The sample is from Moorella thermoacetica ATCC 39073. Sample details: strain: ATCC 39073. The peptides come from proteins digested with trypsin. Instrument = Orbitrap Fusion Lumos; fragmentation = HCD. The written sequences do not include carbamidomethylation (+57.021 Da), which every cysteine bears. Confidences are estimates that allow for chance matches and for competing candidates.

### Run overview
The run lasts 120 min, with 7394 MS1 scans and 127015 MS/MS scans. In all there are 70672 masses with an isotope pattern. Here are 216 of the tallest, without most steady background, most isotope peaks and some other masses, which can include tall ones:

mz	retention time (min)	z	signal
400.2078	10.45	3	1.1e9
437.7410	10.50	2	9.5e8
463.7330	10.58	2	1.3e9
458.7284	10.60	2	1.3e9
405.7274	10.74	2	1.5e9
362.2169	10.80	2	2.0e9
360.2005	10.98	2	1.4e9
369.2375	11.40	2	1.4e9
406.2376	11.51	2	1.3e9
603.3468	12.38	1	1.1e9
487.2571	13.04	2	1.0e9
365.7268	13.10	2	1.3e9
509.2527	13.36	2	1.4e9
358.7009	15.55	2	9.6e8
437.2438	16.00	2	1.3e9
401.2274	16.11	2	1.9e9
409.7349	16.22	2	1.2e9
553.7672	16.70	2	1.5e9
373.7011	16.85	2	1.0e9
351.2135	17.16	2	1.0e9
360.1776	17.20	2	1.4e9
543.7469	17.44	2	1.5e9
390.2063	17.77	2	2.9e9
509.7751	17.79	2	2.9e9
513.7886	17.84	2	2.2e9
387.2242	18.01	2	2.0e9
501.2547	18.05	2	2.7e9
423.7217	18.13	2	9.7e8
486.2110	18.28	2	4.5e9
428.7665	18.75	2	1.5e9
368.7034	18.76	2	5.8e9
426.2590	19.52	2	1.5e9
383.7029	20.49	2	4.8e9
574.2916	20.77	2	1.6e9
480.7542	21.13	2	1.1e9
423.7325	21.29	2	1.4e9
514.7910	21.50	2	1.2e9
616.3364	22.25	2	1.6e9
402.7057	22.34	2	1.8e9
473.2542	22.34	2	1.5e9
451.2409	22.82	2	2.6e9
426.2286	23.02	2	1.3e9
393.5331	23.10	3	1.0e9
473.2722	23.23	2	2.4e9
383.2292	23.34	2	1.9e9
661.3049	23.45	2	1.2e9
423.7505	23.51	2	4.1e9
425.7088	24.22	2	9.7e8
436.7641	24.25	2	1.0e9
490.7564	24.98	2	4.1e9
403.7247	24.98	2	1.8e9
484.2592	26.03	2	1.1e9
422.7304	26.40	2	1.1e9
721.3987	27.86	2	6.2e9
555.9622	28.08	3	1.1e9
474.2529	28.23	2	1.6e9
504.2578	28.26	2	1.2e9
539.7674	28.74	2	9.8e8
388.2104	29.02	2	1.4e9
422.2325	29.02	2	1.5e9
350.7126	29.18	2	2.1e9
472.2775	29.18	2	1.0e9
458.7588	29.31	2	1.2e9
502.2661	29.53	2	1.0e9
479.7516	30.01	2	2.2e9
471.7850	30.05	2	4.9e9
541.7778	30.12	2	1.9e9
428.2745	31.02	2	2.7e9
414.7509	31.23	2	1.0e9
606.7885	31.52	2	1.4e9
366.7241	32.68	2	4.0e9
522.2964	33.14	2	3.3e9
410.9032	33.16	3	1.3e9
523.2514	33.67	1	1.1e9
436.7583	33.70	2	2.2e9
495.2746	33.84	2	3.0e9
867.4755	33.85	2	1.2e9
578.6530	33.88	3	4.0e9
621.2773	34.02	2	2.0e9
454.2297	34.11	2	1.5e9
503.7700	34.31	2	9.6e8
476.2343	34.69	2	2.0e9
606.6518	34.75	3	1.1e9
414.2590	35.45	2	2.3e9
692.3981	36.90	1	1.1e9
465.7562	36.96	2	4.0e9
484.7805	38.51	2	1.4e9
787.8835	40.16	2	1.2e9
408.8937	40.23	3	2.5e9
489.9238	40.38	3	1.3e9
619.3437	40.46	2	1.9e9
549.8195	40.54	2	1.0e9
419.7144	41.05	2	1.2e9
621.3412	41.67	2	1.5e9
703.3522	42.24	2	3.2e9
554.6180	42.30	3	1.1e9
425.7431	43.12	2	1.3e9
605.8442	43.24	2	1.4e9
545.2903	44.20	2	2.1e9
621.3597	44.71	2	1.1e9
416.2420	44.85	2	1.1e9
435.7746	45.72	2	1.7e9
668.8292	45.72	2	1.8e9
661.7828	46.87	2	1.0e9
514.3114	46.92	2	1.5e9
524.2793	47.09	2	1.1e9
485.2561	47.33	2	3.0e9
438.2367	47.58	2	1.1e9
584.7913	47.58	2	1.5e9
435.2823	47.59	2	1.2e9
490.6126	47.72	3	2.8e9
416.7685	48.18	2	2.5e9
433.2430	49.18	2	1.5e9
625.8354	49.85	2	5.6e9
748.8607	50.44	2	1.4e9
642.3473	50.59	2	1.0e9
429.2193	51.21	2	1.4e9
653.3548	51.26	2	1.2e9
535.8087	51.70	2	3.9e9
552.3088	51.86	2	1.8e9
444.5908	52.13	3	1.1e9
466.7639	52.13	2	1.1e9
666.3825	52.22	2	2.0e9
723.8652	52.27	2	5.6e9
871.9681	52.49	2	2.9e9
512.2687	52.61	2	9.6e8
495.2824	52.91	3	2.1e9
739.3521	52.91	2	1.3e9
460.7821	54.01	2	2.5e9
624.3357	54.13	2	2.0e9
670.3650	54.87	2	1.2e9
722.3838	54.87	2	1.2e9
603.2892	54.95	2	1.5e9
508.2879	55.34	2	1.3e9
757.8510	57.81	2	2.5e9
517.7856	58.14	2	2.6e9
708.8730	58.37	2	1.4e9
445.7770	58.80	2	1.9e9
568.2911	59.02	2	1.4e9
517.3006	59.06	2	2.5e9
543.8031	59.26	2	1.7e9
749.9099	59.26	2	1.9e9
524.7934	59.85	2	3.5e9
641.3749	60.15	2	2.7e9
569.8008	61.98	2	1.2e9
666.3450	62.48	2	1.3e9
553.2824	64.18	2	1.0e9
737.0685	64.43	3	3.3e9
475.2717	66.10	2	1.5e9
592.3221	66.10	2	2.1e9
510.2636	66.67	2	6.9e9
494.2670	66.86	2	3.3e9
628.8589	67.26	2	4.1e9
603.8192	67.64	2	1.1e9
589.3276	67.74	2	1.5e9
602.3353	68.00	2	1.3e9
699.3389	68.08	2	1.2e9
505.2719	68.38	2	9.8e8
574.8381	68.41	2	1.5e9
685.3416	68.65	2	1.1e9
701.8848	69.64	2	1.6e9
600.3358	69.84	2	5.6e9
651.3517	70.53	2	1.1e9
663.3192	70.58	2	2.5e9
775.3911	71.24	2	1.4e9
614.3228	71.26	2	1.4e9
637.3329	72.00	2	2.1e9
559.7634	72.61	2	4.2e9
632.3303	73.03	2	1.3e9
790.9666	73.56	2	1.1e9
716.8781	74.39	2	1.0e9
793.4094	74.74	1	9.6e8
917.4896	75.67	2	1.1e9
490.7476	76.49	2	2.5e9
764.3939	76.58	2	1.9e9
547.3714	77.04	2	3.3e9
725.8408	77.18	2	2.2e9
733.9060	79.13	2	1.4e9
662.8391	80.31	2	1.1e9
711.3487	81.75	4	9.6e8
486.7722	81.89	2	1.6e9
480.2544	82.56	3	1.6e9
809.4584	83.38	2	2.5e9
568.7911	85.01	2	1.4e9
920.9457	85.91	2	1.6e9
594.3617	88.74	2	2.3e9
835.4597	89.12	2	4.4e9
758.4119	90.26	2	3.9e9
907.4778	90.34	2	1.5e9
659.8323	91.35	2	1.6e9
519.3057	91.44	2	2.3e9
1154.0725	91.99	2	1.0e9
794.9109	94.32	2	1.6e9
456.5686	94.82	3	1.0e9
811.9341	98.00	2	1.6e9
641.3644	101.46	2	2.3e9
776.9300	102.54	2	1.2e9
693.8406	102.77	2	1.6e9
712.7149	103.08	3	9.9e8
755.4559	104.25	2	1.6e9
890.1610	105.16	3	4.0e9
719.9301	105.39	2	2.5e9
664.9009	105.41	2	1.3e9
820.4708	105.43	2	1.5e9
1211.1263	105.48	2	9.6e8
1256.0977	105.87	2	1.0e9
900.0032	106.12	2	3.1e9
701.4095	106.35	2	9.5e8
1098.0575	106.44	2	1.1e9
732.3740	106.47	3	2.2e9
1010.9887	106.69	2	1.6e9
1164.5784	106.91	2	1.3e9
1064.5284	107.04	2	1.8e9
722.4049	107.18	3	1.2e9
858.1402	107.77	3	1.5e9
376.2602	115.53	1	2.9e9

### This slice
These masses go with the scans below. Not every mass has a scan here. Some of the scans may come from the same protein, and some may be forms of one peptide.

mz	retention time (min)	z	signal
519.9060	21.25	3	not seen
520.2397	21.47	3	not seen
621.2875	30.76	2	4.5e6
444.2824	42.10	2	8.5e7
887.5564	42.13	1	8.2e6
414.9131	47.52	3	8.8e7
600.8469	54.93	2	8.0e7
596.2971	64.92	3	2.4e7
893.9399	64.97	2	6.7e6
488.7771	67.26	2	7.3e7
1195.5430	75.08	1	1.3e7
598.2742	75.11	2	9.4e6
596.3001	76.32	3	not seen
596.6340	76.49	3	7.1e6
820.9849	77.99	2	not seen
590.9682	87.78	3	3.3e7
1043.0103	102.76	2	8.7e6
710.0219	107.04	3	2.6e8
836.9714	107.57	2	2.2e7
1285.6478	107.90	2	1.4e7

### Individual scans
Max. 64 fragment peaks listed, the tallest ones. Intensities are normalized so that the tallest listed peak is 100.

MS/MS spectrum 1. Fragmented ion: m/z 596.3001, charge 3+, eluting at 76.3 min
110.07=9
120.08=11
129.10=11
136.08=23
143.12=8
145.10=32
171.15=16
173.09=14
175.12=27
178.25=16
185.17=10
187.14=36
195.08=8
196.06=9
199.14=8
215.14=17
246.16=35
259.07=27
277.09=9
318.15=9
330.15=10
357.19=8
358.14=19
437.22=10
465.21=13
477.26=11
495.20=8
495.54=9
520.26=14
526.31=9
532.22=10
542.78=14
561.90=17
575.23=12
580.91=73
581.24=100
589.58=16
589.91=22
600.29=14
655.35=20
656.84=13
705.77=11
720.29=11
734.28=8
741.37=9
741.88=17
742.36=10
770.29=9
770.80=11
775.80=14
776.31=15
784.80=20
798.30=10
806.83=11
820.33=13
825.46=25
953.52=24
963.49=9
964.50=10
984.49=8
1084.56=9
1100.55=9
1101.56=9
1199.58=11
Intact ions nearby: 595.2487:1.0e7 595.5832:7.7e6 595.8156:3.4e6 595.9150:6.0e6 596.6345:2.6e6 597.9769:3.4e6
Call: EM[Oxidation]VVLDMGAGIEHLTR, 0.99
Annotation: 175.12 [y1], 526.31 [y4], 655.35 [y5], 825.46 [y7], 953.52 [y9], 477.26 [y9++], 1084.56 [y10], 542.78 [y10++], 1199.58 [y11], 600.29 [y11++], 656.84 [y12++], 277.09 [b2], 259.07 [b2-H2O], 358.14 [b3-H2O], 110.07 [imm(H)]

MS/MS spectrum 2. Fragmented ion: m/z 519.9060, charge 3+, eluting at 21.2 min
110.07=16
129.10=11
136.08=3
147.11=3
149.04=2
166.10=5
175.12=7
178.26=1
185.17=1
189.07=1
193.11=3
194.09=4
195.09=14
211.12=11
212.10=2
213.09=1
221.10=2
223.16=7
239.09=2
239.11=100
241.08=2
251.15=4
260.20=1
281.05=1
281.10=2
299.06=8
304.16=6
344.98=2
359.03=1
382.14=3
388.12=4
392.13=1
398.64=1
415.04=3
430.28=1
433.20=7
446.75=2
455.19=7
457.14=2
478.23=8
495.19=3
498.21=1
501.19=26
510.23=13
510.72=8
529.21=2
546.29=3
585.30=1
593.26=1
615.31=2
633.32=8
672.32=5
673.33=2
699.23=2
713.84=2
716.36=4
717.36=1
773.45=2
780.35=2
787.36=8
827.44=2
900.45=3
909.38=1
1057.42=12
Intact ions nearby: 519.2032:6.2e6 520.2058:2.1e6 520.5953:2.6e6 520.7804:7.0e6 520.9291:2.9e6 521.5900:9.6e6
Call: MGAIKPGGSTCYCR, 0.90
Annotation: 175.12 [y1], 498.21 [y3], 1057.42 [y9], 529.21 [y9++], 593.26 [y10++], 713.84 [y13++], 189.07 [b2], 251.15 [b5++], 136.08 [imm(Y)]

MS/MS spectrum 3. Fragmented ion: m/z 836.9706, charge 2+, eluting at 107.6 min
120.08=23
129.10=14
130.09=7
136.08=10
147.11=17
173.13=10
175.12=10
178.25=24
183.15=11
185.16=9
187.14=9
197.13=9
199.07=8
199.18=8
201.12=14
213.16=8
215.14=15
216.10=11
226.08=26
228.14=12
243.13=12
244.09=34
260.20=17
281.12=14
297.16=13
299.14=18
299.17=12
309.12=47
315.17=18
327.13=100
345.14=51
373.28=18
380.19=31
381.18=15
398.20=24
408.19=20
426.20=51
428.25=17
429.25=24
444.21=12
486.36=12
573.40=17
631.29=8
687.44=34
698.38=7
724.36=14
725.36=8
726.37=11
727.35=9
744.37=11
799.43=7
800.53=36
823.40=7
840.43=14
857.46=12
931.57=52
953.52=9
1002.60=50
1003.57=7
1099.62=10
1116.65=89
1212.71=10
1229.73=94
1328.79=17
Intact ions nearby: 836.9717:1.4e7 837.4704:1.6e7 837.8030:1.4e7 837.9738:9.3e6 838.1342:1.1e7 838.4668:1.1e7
Call: ENTVLNAMINSLLLK, 0.99
Annotation: 147.11 [y1], 260.20 [y2], 373.28 [y3], 486.36 [y4], 573.40 [y5], 687.44 [y6], 800.53 [y7], 931.57 [y8], 1002.60 [y9], 1116.65 [y10], 1229.73 [y11], 1328.79 [y12], 244.09 [b2], 345.14 [b3], 444.21 [b4], 129.10 [y1-H2O], 130.09 [y1-NH3], 1099.62 [y10-NH3], 1212.71 [y11-NH3], 226.08 [b2-H2O], 327.13 [b3-H2O], 426.20 [b4-H2O], 724.36 [b7-H2O], 216.10 [a2], 173.13 [internal-TV-CO], 185.16 [internal-VL-CO], 201.12 [internal-TV], 213.16 [internal-VL], 228.14 [internal-LN], 297.16 [internal-NTV-H2O], 299.17 [internal-LNA], 315.17 [internal-NTV], 428.25 [internal-NTVL]

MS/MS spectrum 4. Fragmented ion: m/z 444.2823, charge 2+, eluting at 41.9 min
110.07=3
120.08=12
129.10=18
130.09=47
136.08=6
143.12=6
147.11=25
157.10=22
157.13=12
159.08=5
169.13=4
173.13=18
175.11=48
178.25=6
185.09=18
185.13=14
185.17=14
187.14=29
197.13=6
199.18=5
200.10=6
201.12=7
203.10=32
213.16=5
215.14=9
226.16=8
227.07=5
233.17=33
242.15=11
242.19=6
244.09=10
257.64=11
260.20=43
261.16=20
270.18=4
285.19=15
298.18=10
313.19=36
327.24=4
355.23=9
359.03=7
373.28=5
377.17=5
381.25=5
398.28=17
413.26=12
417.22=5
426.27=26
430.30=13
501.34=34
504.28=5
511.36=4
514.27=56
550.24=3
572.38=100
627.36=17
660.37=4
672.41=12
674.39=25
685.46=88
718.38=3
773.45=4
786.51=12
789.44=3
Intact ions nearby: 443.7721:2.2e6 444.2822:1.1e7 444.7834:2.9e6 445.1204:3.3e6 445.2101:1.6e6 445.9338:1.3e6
Call: TTIAAGLIK, 0.99
Annotation: 147.11 [y1], 260.20 [y2], 373.28 [y3], 430.30 [y4], 501.34 [y5], 572.38 [y6], 685.46 [y7], 786.51 [y8], 203.10 [b2], 129.10 [y1-H2O], 130.09 [y1-NH3], 242.19 [y2-H2O], 185.09 [b2-H2O], 298.18 [b3-H2O], 175.11 [a2], 157.13 [internal-IA-CO], 185.13 [internal-IA], 187.14 [internal-TI-CO], 197.13 [internal-TI-H2O], 200.10 [internal-AAG], 215.14 [internal-TI], 242.15 [internal-AGL], 313.19 [internal-IAAG], 355.23 [internal-AGLI]

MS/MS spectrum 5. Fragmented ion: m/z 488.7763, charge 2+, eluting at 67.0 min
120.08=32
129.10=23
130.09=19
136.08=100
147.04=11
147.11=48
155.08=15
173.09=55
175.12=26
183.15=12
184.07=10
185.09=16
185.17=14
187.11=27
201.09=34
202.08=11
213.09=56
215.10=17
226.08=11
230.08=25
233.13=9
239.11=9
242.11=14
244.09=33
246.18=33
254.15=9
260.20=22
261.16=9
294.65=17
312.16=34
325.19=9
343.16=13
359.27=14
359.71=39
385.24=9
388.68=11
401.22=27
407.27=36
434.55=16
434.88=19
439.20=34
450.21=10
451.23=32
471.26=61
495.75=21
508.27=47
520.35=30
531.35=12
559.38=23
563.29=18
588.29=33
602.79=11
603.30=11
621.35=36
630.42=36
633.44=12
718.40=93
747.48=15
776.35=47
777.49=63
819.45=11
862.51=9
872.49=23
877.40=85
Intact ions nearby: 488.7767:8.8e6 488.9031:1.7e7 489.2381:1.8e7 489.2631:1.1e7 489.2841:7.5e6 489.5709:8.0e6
Call: NDNILFLK, 0.99
Annotation: 147.11 [y1], 260.20 [y2], 407.27 [y3], 520.35 [y4], 633.44 [y5], 747.48 [y6], 862.51 [y7], 230.08 [b2], 129.10 [y1-H2O], 130.09 [y1-NH3], 202.08 [a2], 120.08 [imm(F)]
Further peaks fit a co-eluting peptide: THPNLAEGIATLVK [z=3] - 239.11 [b2], 246.18 [y2], 359.27 [y3], 450.21 [b4], 531.35 [y5], 563.29 [b5]

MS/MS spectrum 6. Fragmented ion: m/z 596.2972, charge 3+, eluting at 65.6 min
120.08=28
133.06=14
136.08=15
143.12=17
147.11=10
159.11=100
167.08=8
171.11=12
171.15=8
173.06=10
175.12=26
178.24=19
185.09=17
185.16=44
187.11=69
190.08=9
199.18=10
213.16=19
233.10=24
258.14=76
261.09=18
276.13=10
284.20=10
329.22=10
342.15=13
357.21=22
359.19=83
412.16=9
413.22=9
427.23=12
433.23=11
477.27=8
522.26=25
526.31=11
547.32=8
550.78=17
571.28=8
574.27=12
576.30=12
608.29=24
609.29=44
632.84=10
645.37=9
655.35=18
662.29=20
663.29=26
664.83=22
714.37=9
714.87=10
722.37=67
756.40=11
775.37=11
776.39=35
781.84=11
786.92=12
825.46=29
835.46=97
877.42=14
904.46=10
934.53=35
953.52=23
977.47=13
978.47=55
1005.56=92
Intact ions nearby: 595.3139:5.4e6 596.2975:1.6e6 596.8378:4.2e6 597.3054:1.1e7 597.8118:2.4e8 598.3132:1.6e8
The same precursor as scan 1, but 11 min earlier. A modification may sit on another residue here, which would move the fragments between the two sites. Recurring here: that scan's y1, y4, y5, y7, y9 and y9++.
Call: EMVVLDM[Oxidation]GAGIEHLTR, 0.99
Annotation: 175.12 [y1], 526.31 [y4], 655.35 [y5], 825.46 [y7], 953.52 [y9], 477.27 [y9++], 550.78 [y10++], 608.29 [y11++], 664.83 [y12++], 714.37 [y13++], 261.09 [b2], 576.30 [y11-CH4SO++], 632.84 [y12-CH4SO++], 342.15 [b3-H2O], 233.10 [a2], 714.87 [y13++ M+1]
Further peaks fit a co-eluting peptide: SVAVLLSYPDK [z=2] - 147.11 [y1], 187.11 [b2], 258.14 [b3], 357.21 [b4], 359.19 [y3], 522.26 [y4], 609.29 [y5], 722.37 [y6], 835.46 [y7], 934.53 [y8], 1005.56 [y9]

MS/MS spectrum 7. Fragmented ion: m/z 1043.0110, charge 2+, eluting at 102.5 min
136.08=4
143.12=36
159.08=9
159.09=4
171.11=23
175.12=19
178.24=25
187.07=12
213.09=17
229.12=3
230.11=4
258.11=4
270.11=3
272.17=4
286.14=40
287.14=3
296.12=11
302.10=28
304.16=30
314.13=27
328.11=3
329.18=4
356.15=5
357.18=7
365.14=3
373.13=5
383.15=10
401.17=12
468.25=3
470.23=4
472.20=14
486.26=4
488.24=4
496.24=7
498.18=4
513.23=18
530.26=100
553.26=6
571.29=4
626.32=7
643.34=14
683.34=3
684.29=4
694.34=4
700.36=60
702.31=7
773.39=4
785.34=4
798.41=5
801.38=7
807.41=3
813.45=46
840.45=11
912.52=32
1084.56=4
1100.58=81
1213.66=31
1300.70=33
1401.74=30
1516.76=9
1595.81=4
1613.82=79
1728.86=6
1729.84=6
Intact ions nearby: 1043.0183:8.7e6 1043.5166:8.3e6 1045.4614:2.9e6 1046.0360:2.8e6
Call: AVDADPDTSLGMVLGLPEER, 0.99
Annotation: 175.12 [y1], 304.16 [y2], 530.26 [y4], 643.34 [y5], 700.36 [y6], 813.45 [y7], 912.52 [y8], 1100.58 [y10], 1213.66 [y11], 1300.70 [y12], 1401.74 [y13], 1516.76 [y14], 1613.82 [y15], 807.41 [y15++], 1728.86 [y16], 171.11 [b2], 286.14 [b3], 357.18 [b4], 472.20 [b5], 684.29 [b7], 287.14 [y2-NH3], 513.23 [y4-NH3], 626.32 [y5-NH3], 683.34 [y6-NH3], 1595.81 [y15-H2O], 798.41 [y15-H2O++], 143.12 [a2], 329.18 [a4], 159.08 [internal-DA-CO], 187.07 [internal-DA], 213.09 [internal-DP], 296.12 [internal-PDT-H2O], 302.10 [internal-DAD], 314.13 [internal-PDT], 328.11 [internal-DPD], 356.15 [internal-PEE], 401.17 [internal-VDAD]

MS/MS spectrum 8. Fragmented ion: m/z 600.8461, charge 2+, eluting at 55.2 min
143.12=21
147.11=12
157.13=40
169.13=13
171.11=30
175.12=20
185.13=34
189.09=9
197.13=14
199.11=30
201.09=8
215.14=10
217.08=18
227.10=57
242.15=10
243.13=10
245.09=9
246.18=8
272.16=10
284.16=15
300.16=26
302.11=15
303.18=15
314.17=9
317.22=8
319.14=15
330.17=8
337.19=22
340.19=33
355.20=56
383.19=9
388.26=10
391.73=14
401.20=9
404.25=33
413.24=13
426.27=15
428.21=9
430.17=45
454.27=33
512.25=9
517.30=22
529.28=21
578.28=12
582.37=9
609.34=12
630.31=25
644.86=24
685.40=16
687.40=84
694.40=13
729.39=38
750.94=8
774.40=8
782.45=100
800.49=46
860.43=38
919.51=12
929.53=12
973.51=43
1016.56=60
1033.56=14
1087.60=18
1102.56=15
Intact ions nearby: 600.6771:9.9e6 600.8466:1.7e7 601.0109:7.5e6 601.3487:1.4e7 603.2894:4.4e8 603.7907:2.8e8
Call: LASELGIEQIK, 0.99
Annotation: 147.11 [y1], 388.26 [y3], 517.30 [y4], 687.40 [y6], 800.49 [y7], 929.53 [y8], 1016.56 [y9], 1087.60 [y10], 185.13 [b2], 272.16 [b3], 401.20 [b4], 383.19 [b4-H2O], 157.13 [a2], 330.17 [internal-SEL], 428.21 [internal-GIEQ]
Further peaks fit a co-eluting peptide: VAELVAAINHPPTAAAVR [z=3] - 171.11 [b2], 175.12 [y1], 300.16 [b3], 413.24 [b4], 685.40 [y7], 782.45 [y8], 919.51 [y9], 1033.56 [y10]

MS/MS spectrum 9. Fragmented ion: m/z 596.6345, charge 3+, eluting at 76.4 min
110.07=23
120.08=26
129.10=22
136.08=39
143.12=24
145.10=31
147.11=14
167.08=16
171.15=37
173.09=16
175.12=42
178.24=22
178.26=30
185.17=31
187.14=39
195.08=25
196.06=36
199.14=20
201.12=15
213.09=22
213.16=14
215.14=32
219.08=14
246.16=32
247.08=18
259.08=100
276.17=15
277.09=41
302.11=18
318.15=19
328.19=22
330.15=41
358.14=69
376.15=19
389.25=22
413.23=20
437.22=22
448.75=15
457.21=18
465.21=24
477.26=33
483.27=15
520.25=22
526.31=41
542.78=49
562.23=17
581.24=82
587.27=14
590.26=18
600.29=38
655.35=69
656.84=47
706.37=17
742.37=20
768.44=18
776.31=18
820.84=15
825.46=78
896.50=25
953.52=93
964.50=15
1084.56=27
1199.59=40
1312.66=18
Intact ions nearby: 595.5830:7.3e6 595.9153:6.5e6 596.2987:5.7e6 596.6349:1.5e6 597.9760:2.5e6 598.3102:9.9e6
Call: EM[Oxidation]VVLDMGAGIEHLTR at M+1, 0.99
Annotation: 175.12 [y1], 276.17 [y2], 389.25 [y3], 526.31 [y4], 655.35 [y5], 768.44 [y6], 825.46 [y7], 413.23 [y7++], 896.50 [y8], 448.75 [y8++], 953.52 [y9], 477.26 [y9++], 1084.56 [y10], 542.78 [y10++], 1199.59 [y11], 600.29 [y11++], 656.84 [y12++], 706.37 [y13++], 277.09 [b2], 376.15 [b3], 213.09 [b2-CH4SO], 259.08 [b2-H2O], 358.14 [b3-H2O], 457.21 [b4-H2O], 171.15 [internal-VV-CO], 185.17 [internal-VL-CO], 187.14 [internal-LT-CO], 199.14 [internal-VV], 213.16 [internal-VL], 215.14 [internal-LT], 219.08 [internal-DM-CO], 247.08 [internal-DM], 328.19 [internal-VLD], 437.22 [internal-GIEH], 110.07 [imm(H)]

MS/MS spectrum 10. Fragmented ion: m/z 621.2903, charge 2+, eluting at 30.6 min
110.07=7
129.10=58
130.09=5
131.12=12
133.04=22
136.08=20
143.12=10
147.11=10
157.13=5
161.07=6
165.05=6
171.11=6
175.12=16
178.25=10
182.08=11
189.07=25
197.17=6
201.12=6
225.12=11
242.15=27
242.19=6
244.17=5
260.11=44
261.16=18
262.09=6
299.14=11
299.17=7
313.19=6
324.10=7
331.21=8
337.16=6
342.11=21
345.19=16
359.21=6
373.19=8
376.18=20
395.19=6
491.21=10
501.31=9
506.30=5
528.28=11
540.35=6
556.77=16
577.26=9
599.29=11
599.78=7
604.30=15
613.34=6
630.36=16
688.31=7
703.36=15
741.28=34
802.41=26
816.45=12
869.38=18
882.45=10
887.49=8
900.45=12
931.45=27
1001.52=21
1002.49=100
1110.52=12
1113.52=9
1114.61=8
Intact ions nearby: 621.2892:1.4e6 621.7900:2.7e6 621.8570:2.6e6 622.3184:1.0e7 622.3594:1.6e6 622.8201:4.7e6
Compared with scan 2, the neutral mass is about 316.13 Da lighter. Recurring here: that scan's b2. Moved by the same mass: scan 2's y3 to 182.08 (y1 here), y9 to 741.28 (y7 here).
Call: MGAIKPGGSTCY, 0.99
Annotation: 182.08 [y1], 342.11 [y2], 741.28 [y7], 869.38 [y8], 1110.52 [y11], 189.07 [b2], 260.11 [b3], 373.19 [b4], 900.45 [b10], 324.10 [y2-H2O], 882.45 [b10-H2O], 161.07 [a2], 345.19 [a4], 242.15 [internal-GAI], 133.04 [imm(C(cam))], 136.08 [imm(Y)]

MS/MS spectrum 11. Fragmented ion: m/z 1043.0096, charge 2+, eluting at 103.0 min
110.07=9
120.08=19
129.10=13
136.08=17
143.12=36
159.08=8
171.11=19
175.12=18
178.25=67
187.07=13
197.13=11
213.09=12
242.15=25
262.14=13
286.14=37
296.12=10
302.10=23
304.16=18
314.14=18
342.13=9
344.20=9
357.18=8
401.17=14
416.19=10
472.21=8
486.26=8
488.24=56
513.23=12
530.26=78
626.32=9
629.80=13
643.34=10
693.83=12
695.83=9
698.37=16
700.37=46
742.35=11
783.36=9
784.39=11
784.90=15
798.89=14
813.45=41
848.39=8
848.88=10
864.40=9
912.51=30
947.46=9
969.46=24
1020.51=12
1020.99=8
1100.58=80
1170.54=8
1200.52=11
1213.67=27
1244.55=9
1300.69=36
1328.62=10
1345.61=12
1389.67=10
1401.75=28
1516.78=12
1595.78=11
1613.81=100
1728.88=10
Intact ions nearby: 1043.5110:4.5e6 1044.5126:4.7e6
Same precursor as scan 7. Recurring here: scan 7's y8, y10, y11, y12, y13, y14, y15 and y16.
Call: AVDADPDTSLGMVLGLPEER, 0.99
Annotation: 175.12 [y1], 304.16 [y2], 530.26 [y4], 643.34 [y5], 700.37 [y6], 813.45 [y7], 912.51 [y8], 1100.58 [y10], 1213.67 [y11], 1300.69 [y12], 1401.75 [y13], 1516.78 [y14], 1613.81 [y15], 1728.88 [y16], 171.11 [b2], 286.14 [b3], 357.18 [b4], 472.21 [b5], 513.23 [y4-NH3], 626.32 [y5-NH3], 1595.78 [y15-H2O], 798.89 [y15-NH3++], 143.12 [a2], 159.08 [internal-DA-CO], 187.07 [internal-DA], 213.09 [internal-DP], 296.12 [internal-PDT-H2O], 302.10 [internal-DAD], 314.14 [internal-PDT], 401.17 [internal-VDAD]

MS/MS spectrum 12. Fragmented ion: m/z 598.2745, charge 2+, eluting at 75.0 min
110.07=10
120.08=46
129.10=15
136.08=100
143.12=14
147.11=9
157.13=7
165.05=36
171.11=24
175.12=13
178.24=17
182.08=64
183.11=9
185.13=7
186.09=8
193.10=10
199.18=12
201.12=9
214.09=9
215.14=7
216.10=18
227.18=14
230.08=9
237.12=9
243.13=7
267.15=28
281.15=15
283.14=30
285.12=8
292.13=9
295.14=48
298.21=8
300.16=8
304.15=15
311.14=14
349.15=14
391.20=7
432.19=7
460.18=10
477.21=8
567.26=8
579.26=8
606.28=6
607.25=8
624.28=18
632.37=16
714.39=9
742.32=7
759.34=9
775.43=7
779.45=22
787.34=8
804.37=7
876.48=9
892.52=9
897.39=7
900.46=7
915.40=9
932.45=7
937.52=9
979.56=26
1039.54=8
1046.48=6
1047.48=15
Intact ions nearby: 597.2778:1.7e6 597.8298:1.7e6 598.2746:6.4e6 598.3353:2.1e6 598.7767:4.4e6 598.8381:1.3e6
Call: YFAGQGYQVY, 0.99
Annotation: 182.08 [y1], 281.15 [y2], 311.14 [b2], 567.26 [b5], 624.28 [b6], 787.34 [b7], 915.40 [b8], 391.20 [y3-H2O], 607.25 [b6-NH3], 897.39 [b8-H2O], 283.14 [a2], 759.34 [a7], 349.15 [internal-QGY], 477.21 [internal-QGYQ], 120.08 [imm(F)], 136.08 [imm(Y)]

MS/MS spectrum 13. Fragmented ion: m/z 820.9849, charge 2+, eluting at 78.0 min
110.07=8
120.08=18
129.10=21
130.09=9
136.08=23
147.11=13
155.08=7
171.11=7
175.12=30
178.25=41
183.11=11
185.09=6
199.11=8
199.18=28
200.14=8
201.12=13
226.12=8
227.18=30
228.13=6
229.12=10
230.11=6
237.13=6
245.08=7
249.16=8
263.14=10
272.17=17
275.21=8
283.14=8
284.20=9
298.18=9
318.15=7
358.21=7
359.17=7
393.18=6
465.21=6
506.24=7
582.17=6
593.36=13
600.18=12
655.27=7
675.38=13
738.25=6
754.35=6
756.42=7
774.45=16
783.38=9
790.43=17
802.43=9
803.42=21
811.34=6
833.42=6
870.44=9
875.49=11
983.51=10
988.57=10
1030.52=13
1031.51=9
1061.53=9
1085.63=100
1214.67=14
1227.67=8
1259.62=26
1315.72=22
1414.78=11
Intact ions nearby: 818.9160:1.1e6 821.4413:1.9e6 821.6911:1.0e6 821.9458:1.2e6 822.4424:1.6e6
Call: LIVTEPTLVSIQTAR, 0.99
Annotation: 175.12 [y1], 675.38 [y6], 774.45 [y7], 988.57 [y9], 1085.63 [y10], 1214.67 [y11], 1315.72 [y12], 1414.78 [y13], 227.18 [b2], 199.18 [a2]

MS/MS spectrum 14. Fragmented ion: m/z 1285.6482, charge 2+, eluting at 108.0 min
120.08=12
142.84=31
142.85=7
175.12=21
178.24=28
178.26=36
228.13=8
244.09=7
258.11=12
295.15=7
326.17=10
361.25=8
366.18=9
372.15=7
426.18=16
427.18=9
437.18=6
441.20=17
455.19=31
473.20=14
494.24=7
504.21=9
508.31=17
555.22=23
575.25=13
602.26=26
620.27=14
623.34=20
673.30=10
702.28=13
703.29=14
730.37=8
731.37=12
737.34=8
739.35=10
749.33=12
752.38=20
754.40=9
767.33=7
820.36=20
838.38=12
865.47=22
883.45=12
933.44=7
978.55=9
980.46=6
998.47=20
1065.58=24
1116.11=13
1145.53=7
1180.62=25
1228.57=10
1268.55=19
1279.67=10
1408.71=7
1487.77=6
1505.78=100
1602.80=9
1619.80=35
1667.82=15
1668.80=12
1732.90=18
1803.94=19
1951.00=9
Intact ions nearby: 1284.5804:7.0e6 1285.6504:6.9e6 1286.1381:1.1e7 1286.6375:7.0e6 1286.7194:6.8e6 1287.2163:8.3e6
Call: TGGEGAFFALNPEVDSLLEDFTIK, 0.90
Annotation: 361.25 [y3], 508.31 [y4], 623.34 [y5], 752.38 [y6], 865.47 [y7], 978.55 [y8], 1065.58 [y9], 1180.62 [y10], 1279.67 [y11], 1408.71 [y12], 1505.78 [y13], 1619.80 [y14], 1732.90 [y15], 1803.94 [y16], 1951.00 [y17], 473.20 [b6], 620.27 [b7], 767.33 [b8], 838.38 [b9], 1487.77 [y13-H2O], 1602.80 [y14-NH3], 455.19 [b6-H2O], 602.26 [b7-H2O], 749.33 [b8-H2O], 820.36 [b9-H2O], 933.44 [b10-H2O], 1145.53 [b12-NH3], 228.13 [internal-LN], 244.09 [internal-GGE], 258.11 [internal-EGA], 295.15 [internal-FF], 326.17 [internal-PEV], 366.18 [internal-AFF], 441.20 [internal-PEVD], 120.08 [imm(F)]

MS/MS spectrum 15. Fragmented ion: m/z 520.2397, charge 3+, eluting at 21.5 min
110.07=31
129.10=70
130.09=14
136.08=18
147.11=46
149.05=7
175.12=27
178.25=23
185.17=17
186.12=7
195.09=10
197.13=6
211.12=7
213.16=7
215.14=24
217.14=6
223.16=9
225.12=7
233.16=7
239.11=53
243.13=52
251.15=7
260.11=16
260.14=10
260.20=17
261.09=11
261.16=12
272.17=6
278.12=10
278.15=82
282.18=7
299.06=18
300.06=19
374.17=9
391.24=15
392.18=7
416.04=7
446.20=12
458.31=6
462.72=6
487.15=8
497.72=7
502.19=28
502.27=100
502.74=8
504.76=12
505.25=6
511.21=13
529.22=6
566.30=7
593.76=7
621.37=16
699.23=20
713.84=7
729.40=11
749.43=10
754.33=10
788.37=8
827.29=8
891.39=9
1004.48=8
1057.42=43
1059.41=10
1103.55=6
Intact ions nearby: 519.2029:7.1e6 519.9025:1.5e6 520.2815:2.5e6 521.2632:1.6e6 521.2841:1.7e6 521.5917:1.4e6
Call: MGAIKPGGSTCYCR at M+1, 0.40
Annotation: 175.12 [y1], 1057.42 [y9], 529.22 [y9++], 713.84 [y13++], 260.11 [b3], 251.15 [b5++], 136.08 [imm(Y)]

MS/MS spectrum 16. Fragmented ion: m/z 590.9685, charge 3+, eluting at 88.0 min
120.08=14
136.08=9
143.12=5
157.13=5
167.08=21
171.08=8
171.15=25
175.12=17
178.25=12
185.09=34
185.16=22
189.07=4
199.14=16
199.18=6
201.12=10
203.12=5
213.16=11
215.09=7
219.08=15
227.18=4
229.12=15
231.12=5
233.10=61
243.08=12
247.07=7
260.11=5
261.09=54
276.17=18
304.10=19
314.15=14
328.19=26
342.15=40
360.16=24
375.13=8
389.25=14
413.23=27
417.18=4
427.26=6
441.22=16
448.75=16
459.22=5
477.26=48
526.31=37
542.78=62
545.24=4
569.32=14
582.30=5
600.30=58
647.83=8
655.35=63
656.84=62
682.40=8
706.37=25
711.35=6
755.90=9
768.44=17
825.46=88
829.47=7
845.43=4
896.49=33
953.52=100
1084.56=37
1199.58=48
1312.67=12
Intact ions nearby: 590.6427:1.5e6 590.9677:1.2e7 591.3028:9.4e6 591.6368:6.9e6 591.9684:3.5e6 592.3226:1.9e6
Compared with scan 6, this peptide measures about 15.99 Da lighter. The peaks in common include that scan's b2, y1, y4, y5, y7, y9 and y9++. Shifted by that mass, divided by the ion's charge: that scan's y10++ to 542.78, y11++ to 600.30, y12++ to 656.84, y13++ to 706.37.
Call: EMVVLDMGAGIEHLTR, 0.99
Annotation: 175.12 [y1], 276.17 [y2], 389.25 [y3], 526.31 [y4], 655.35 [y5], 768.44 [y6], 825.46 [y7], 413.23 [y7++], 896.49 [y8], 448.75 [y8++], 953.52 [y9], 477.26 [y9++], 1084.56 [y10], 542.78 [y10++], 1199.58 [y11], 600.30 [y11++], 1312.67 [y12], 656.84 [y12++], 706.37 [y13++], 755.90 [y14++], 261.09 [b2], 360.16 [b3], 459.22 [b4], 647.83 [y12-H2O++], 243.08 [b2-H2O], 342.15 [b3-H2O], 441.22 [b4-H2O], 233.10 [a2], 171.15 [internal-VV-CO], 185.16 [internal-VL-CO], 189.07 [internal-MG], 199.14 [internal-VV], 201.12 [internal-LD-CO], 203.12 [internal-MV-CO], 213.16 [internal-VL], 219.08 [internal-DM-CO], 229.12 [internal-LD], 231.12 [internal-MV], 247.07 [internal-DM], 260.11 [internal-MGA], 304.10 [internal-DMG], 328.19 [internal-VLD], 375.13 [internal-DMGA], 417.18 [internal-LDMG], 427.26 [internal-VVLD]

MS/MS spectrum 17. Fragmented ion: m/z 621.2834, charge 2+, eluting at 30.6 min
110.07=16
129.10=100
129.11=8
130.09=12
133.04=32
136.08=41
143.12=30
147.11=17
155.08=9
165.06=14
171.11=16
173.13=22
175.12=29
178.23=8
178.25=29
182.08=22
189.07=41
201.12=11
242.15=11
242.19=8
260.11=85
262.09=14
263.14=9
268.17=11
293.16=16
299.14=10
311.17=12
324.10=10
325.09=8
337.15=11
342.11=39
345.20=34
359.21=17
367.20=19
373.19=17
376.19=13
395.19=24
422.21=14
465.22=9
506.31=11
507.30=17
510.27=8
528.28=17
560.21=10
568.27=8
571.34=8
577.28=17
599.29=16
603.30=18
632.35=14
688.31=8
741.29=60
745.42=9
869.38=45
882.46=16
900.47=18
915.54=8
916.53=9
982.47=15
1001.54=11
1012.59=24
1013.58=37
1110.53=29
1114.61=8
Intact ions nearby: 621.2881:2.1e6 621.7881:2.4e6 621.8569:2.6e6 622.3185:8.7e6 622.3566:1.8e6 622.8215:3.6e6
The same precursor as scan 10 and at about the same time. Recurring here: scan 10's b3, b4, b10, y1, y2, y7, y8 and y11.
Call: MGAIKPGGSTCY, 0.99
Annotation: 182.08 [y1], 342.11 [y2], 741.29 [y7], 869.38 [y8], 982.47 [y9], 1110.53 [y11], 189.07 [b2], 260.11 [b3], 373.19 [b4], 900.47 [b10], 324.10 [y2-H2O], 882.46 [b10-H2O], 345.20 [a4], 242.15 [internal-GAI], 560.21 [internal-PGGSTC], 133.04 [imm(C(cam))], 136.08 [imm(Y)]

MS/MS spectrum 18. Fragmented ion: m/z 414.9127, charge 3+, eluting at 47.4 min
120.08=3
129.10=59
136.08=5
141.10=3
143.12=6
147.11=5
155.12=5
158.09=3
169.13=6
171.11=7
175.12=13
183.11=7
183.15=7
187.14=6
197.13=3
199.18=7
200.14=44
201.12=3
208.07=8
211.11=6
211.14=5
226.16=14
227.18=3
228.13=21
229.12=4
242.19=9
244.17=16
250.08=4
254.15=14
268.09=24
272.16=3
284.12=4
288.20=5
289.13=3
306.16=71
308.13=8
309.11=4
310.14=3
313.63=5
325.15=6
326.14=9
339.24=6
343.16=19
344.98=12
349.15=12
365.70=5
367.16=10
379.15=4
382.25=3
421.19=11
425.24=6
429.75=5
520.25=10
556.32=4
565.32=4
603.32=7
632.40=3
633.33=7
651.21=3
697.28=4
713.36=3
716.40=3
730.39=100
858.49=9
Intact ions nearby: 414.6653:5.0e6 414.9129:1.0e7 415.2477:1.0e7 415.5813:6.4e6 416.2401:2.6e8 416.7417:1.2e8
Call: LGTLKPIVDMR, 0.99
Annotation: 175.12 [y1], 306.16 [y2], 421.19 [y3], 520.25 [y4], 633.33 [y5], 730.39 [y6], 365.70 [y6++], 858.49 [y7], 429.75 [y7++], 565.32 [y10++], 171.11 [b2], 272.16 [b3], 158.09 [y1-NH3], 289.13 [y2-NH3], 713.36 [y6-NH3], 556.32 [y10-H2O++], 254.15 [b3-H2O], 143.12 [a2], 244.17 [a3], 183.15 [internal-PI-CO], 211.14 [internal-PI], 226.16 [internal-KP], 242.19 [internal-LK], 339.24 [internal-LKP], 425.24 [internal-PIVD]

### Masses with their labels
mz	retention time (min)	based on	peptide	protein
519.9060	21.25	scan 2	MGAIKPGGSTCYCR	Cobyrinic acid a,c-diamide synthase (Q2RJ71)
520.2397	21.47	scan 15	MGAIKPGGSTCYCR at M+1 (only a guess)	Cobyrinic acid a,c-diamide synthase (Q2RJ71), if the peptide is right
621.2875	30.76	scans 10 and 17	MGAIKPGGSTCY	Cobyrinic acid a,c-diamide synthase (Q2RJ71)
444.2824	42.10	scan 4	TTIAAGLIK	Cobyrinic acid a,c-diamide synthase (Q2RJ71)
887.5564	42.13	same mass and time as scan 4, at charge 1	TTIAAGLIK	Cobyrinic acid a,c-diamide synthase (Q2RJ71)
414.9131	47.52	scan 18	LGTLKPIVDMR	Cobyrinic acid a,c-diamide synthase (Q2RJ71)
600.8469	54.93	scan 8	LASELGIEQIK	Cobyrinic acid a,c-diamide synthase (Q2RJ71)
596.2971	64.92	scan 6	EMVVLDM[Oxidation]GAGIEHLTR	Cobyrinic acid a,c-diamide synthase (Q2RJ71)
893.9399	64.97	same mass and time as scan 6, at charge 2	EMVVLDM[Oxidation]GAGIEHLTR	Cobyrinic acid a,c-diamide synthase (Q2RJ71)
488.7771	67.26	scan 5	NDNILFLK	Cobyrinic acid a,c-diamide synthase (Q2RJ71)
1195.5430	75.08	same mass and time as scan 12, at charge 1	YFAGQGYQVY	Cobyrinic acid a,c-diamide synthase (Q2RJ71)
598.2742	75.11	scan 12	YFAGQGYQVY	Cobyrinic acid a,c-diamide synthase (Q2RJ71)
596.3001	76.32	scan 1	EM[Oxidation]VVLDMGAGIEHLTR	Cobyrinic acid a,c-diamide synthase (Q2RJ71)
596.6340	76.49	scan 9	EM[Oxidation]VVLDMGAGIEHLTR at M+1	Cobyrinic acid a,c-diamide synthase (Q2RJ71)
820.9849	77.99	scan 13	LIVTEPTLVSIQTAR	Cobyrinic acid a,c-diamide synthase (Q2RJ71)
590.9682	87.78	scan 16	EMVVLDMGAGIEHLTR	Cobyrinic acid a,c-diamide synthase (Q2RJ71)
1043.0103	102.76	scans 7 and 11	AVDADPDTSLGMVLGLPEER	Cobyrinic acid a,c-diamide synthase (Q2RJ71)
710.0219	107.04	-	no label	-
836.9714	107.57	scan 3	ENTVLNAMINSLLLK	Cobyrinic acid a,c-diamide synthase (Q2RJ71)
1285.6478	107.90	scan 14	TGGEGAFFALNPEVDSLLEDFTIK	Cobyrinic acid a,c-diamide synthase (Q2RJ71)

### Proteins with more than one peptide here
- Scans 1, 2, 3, 4, 5, 6, 7, 8, 9, 10, 11, 12, 13, 14, 16, 17 and 18: 12 peptides of Cobyrinic acid a,c-diamide synthase (Moth_1204, Q2RJ71). These scans cover residues 14-63, 70-130, 133-148, 158-172 and 177-187 of its 249 residues. Scan 15 may belong here too.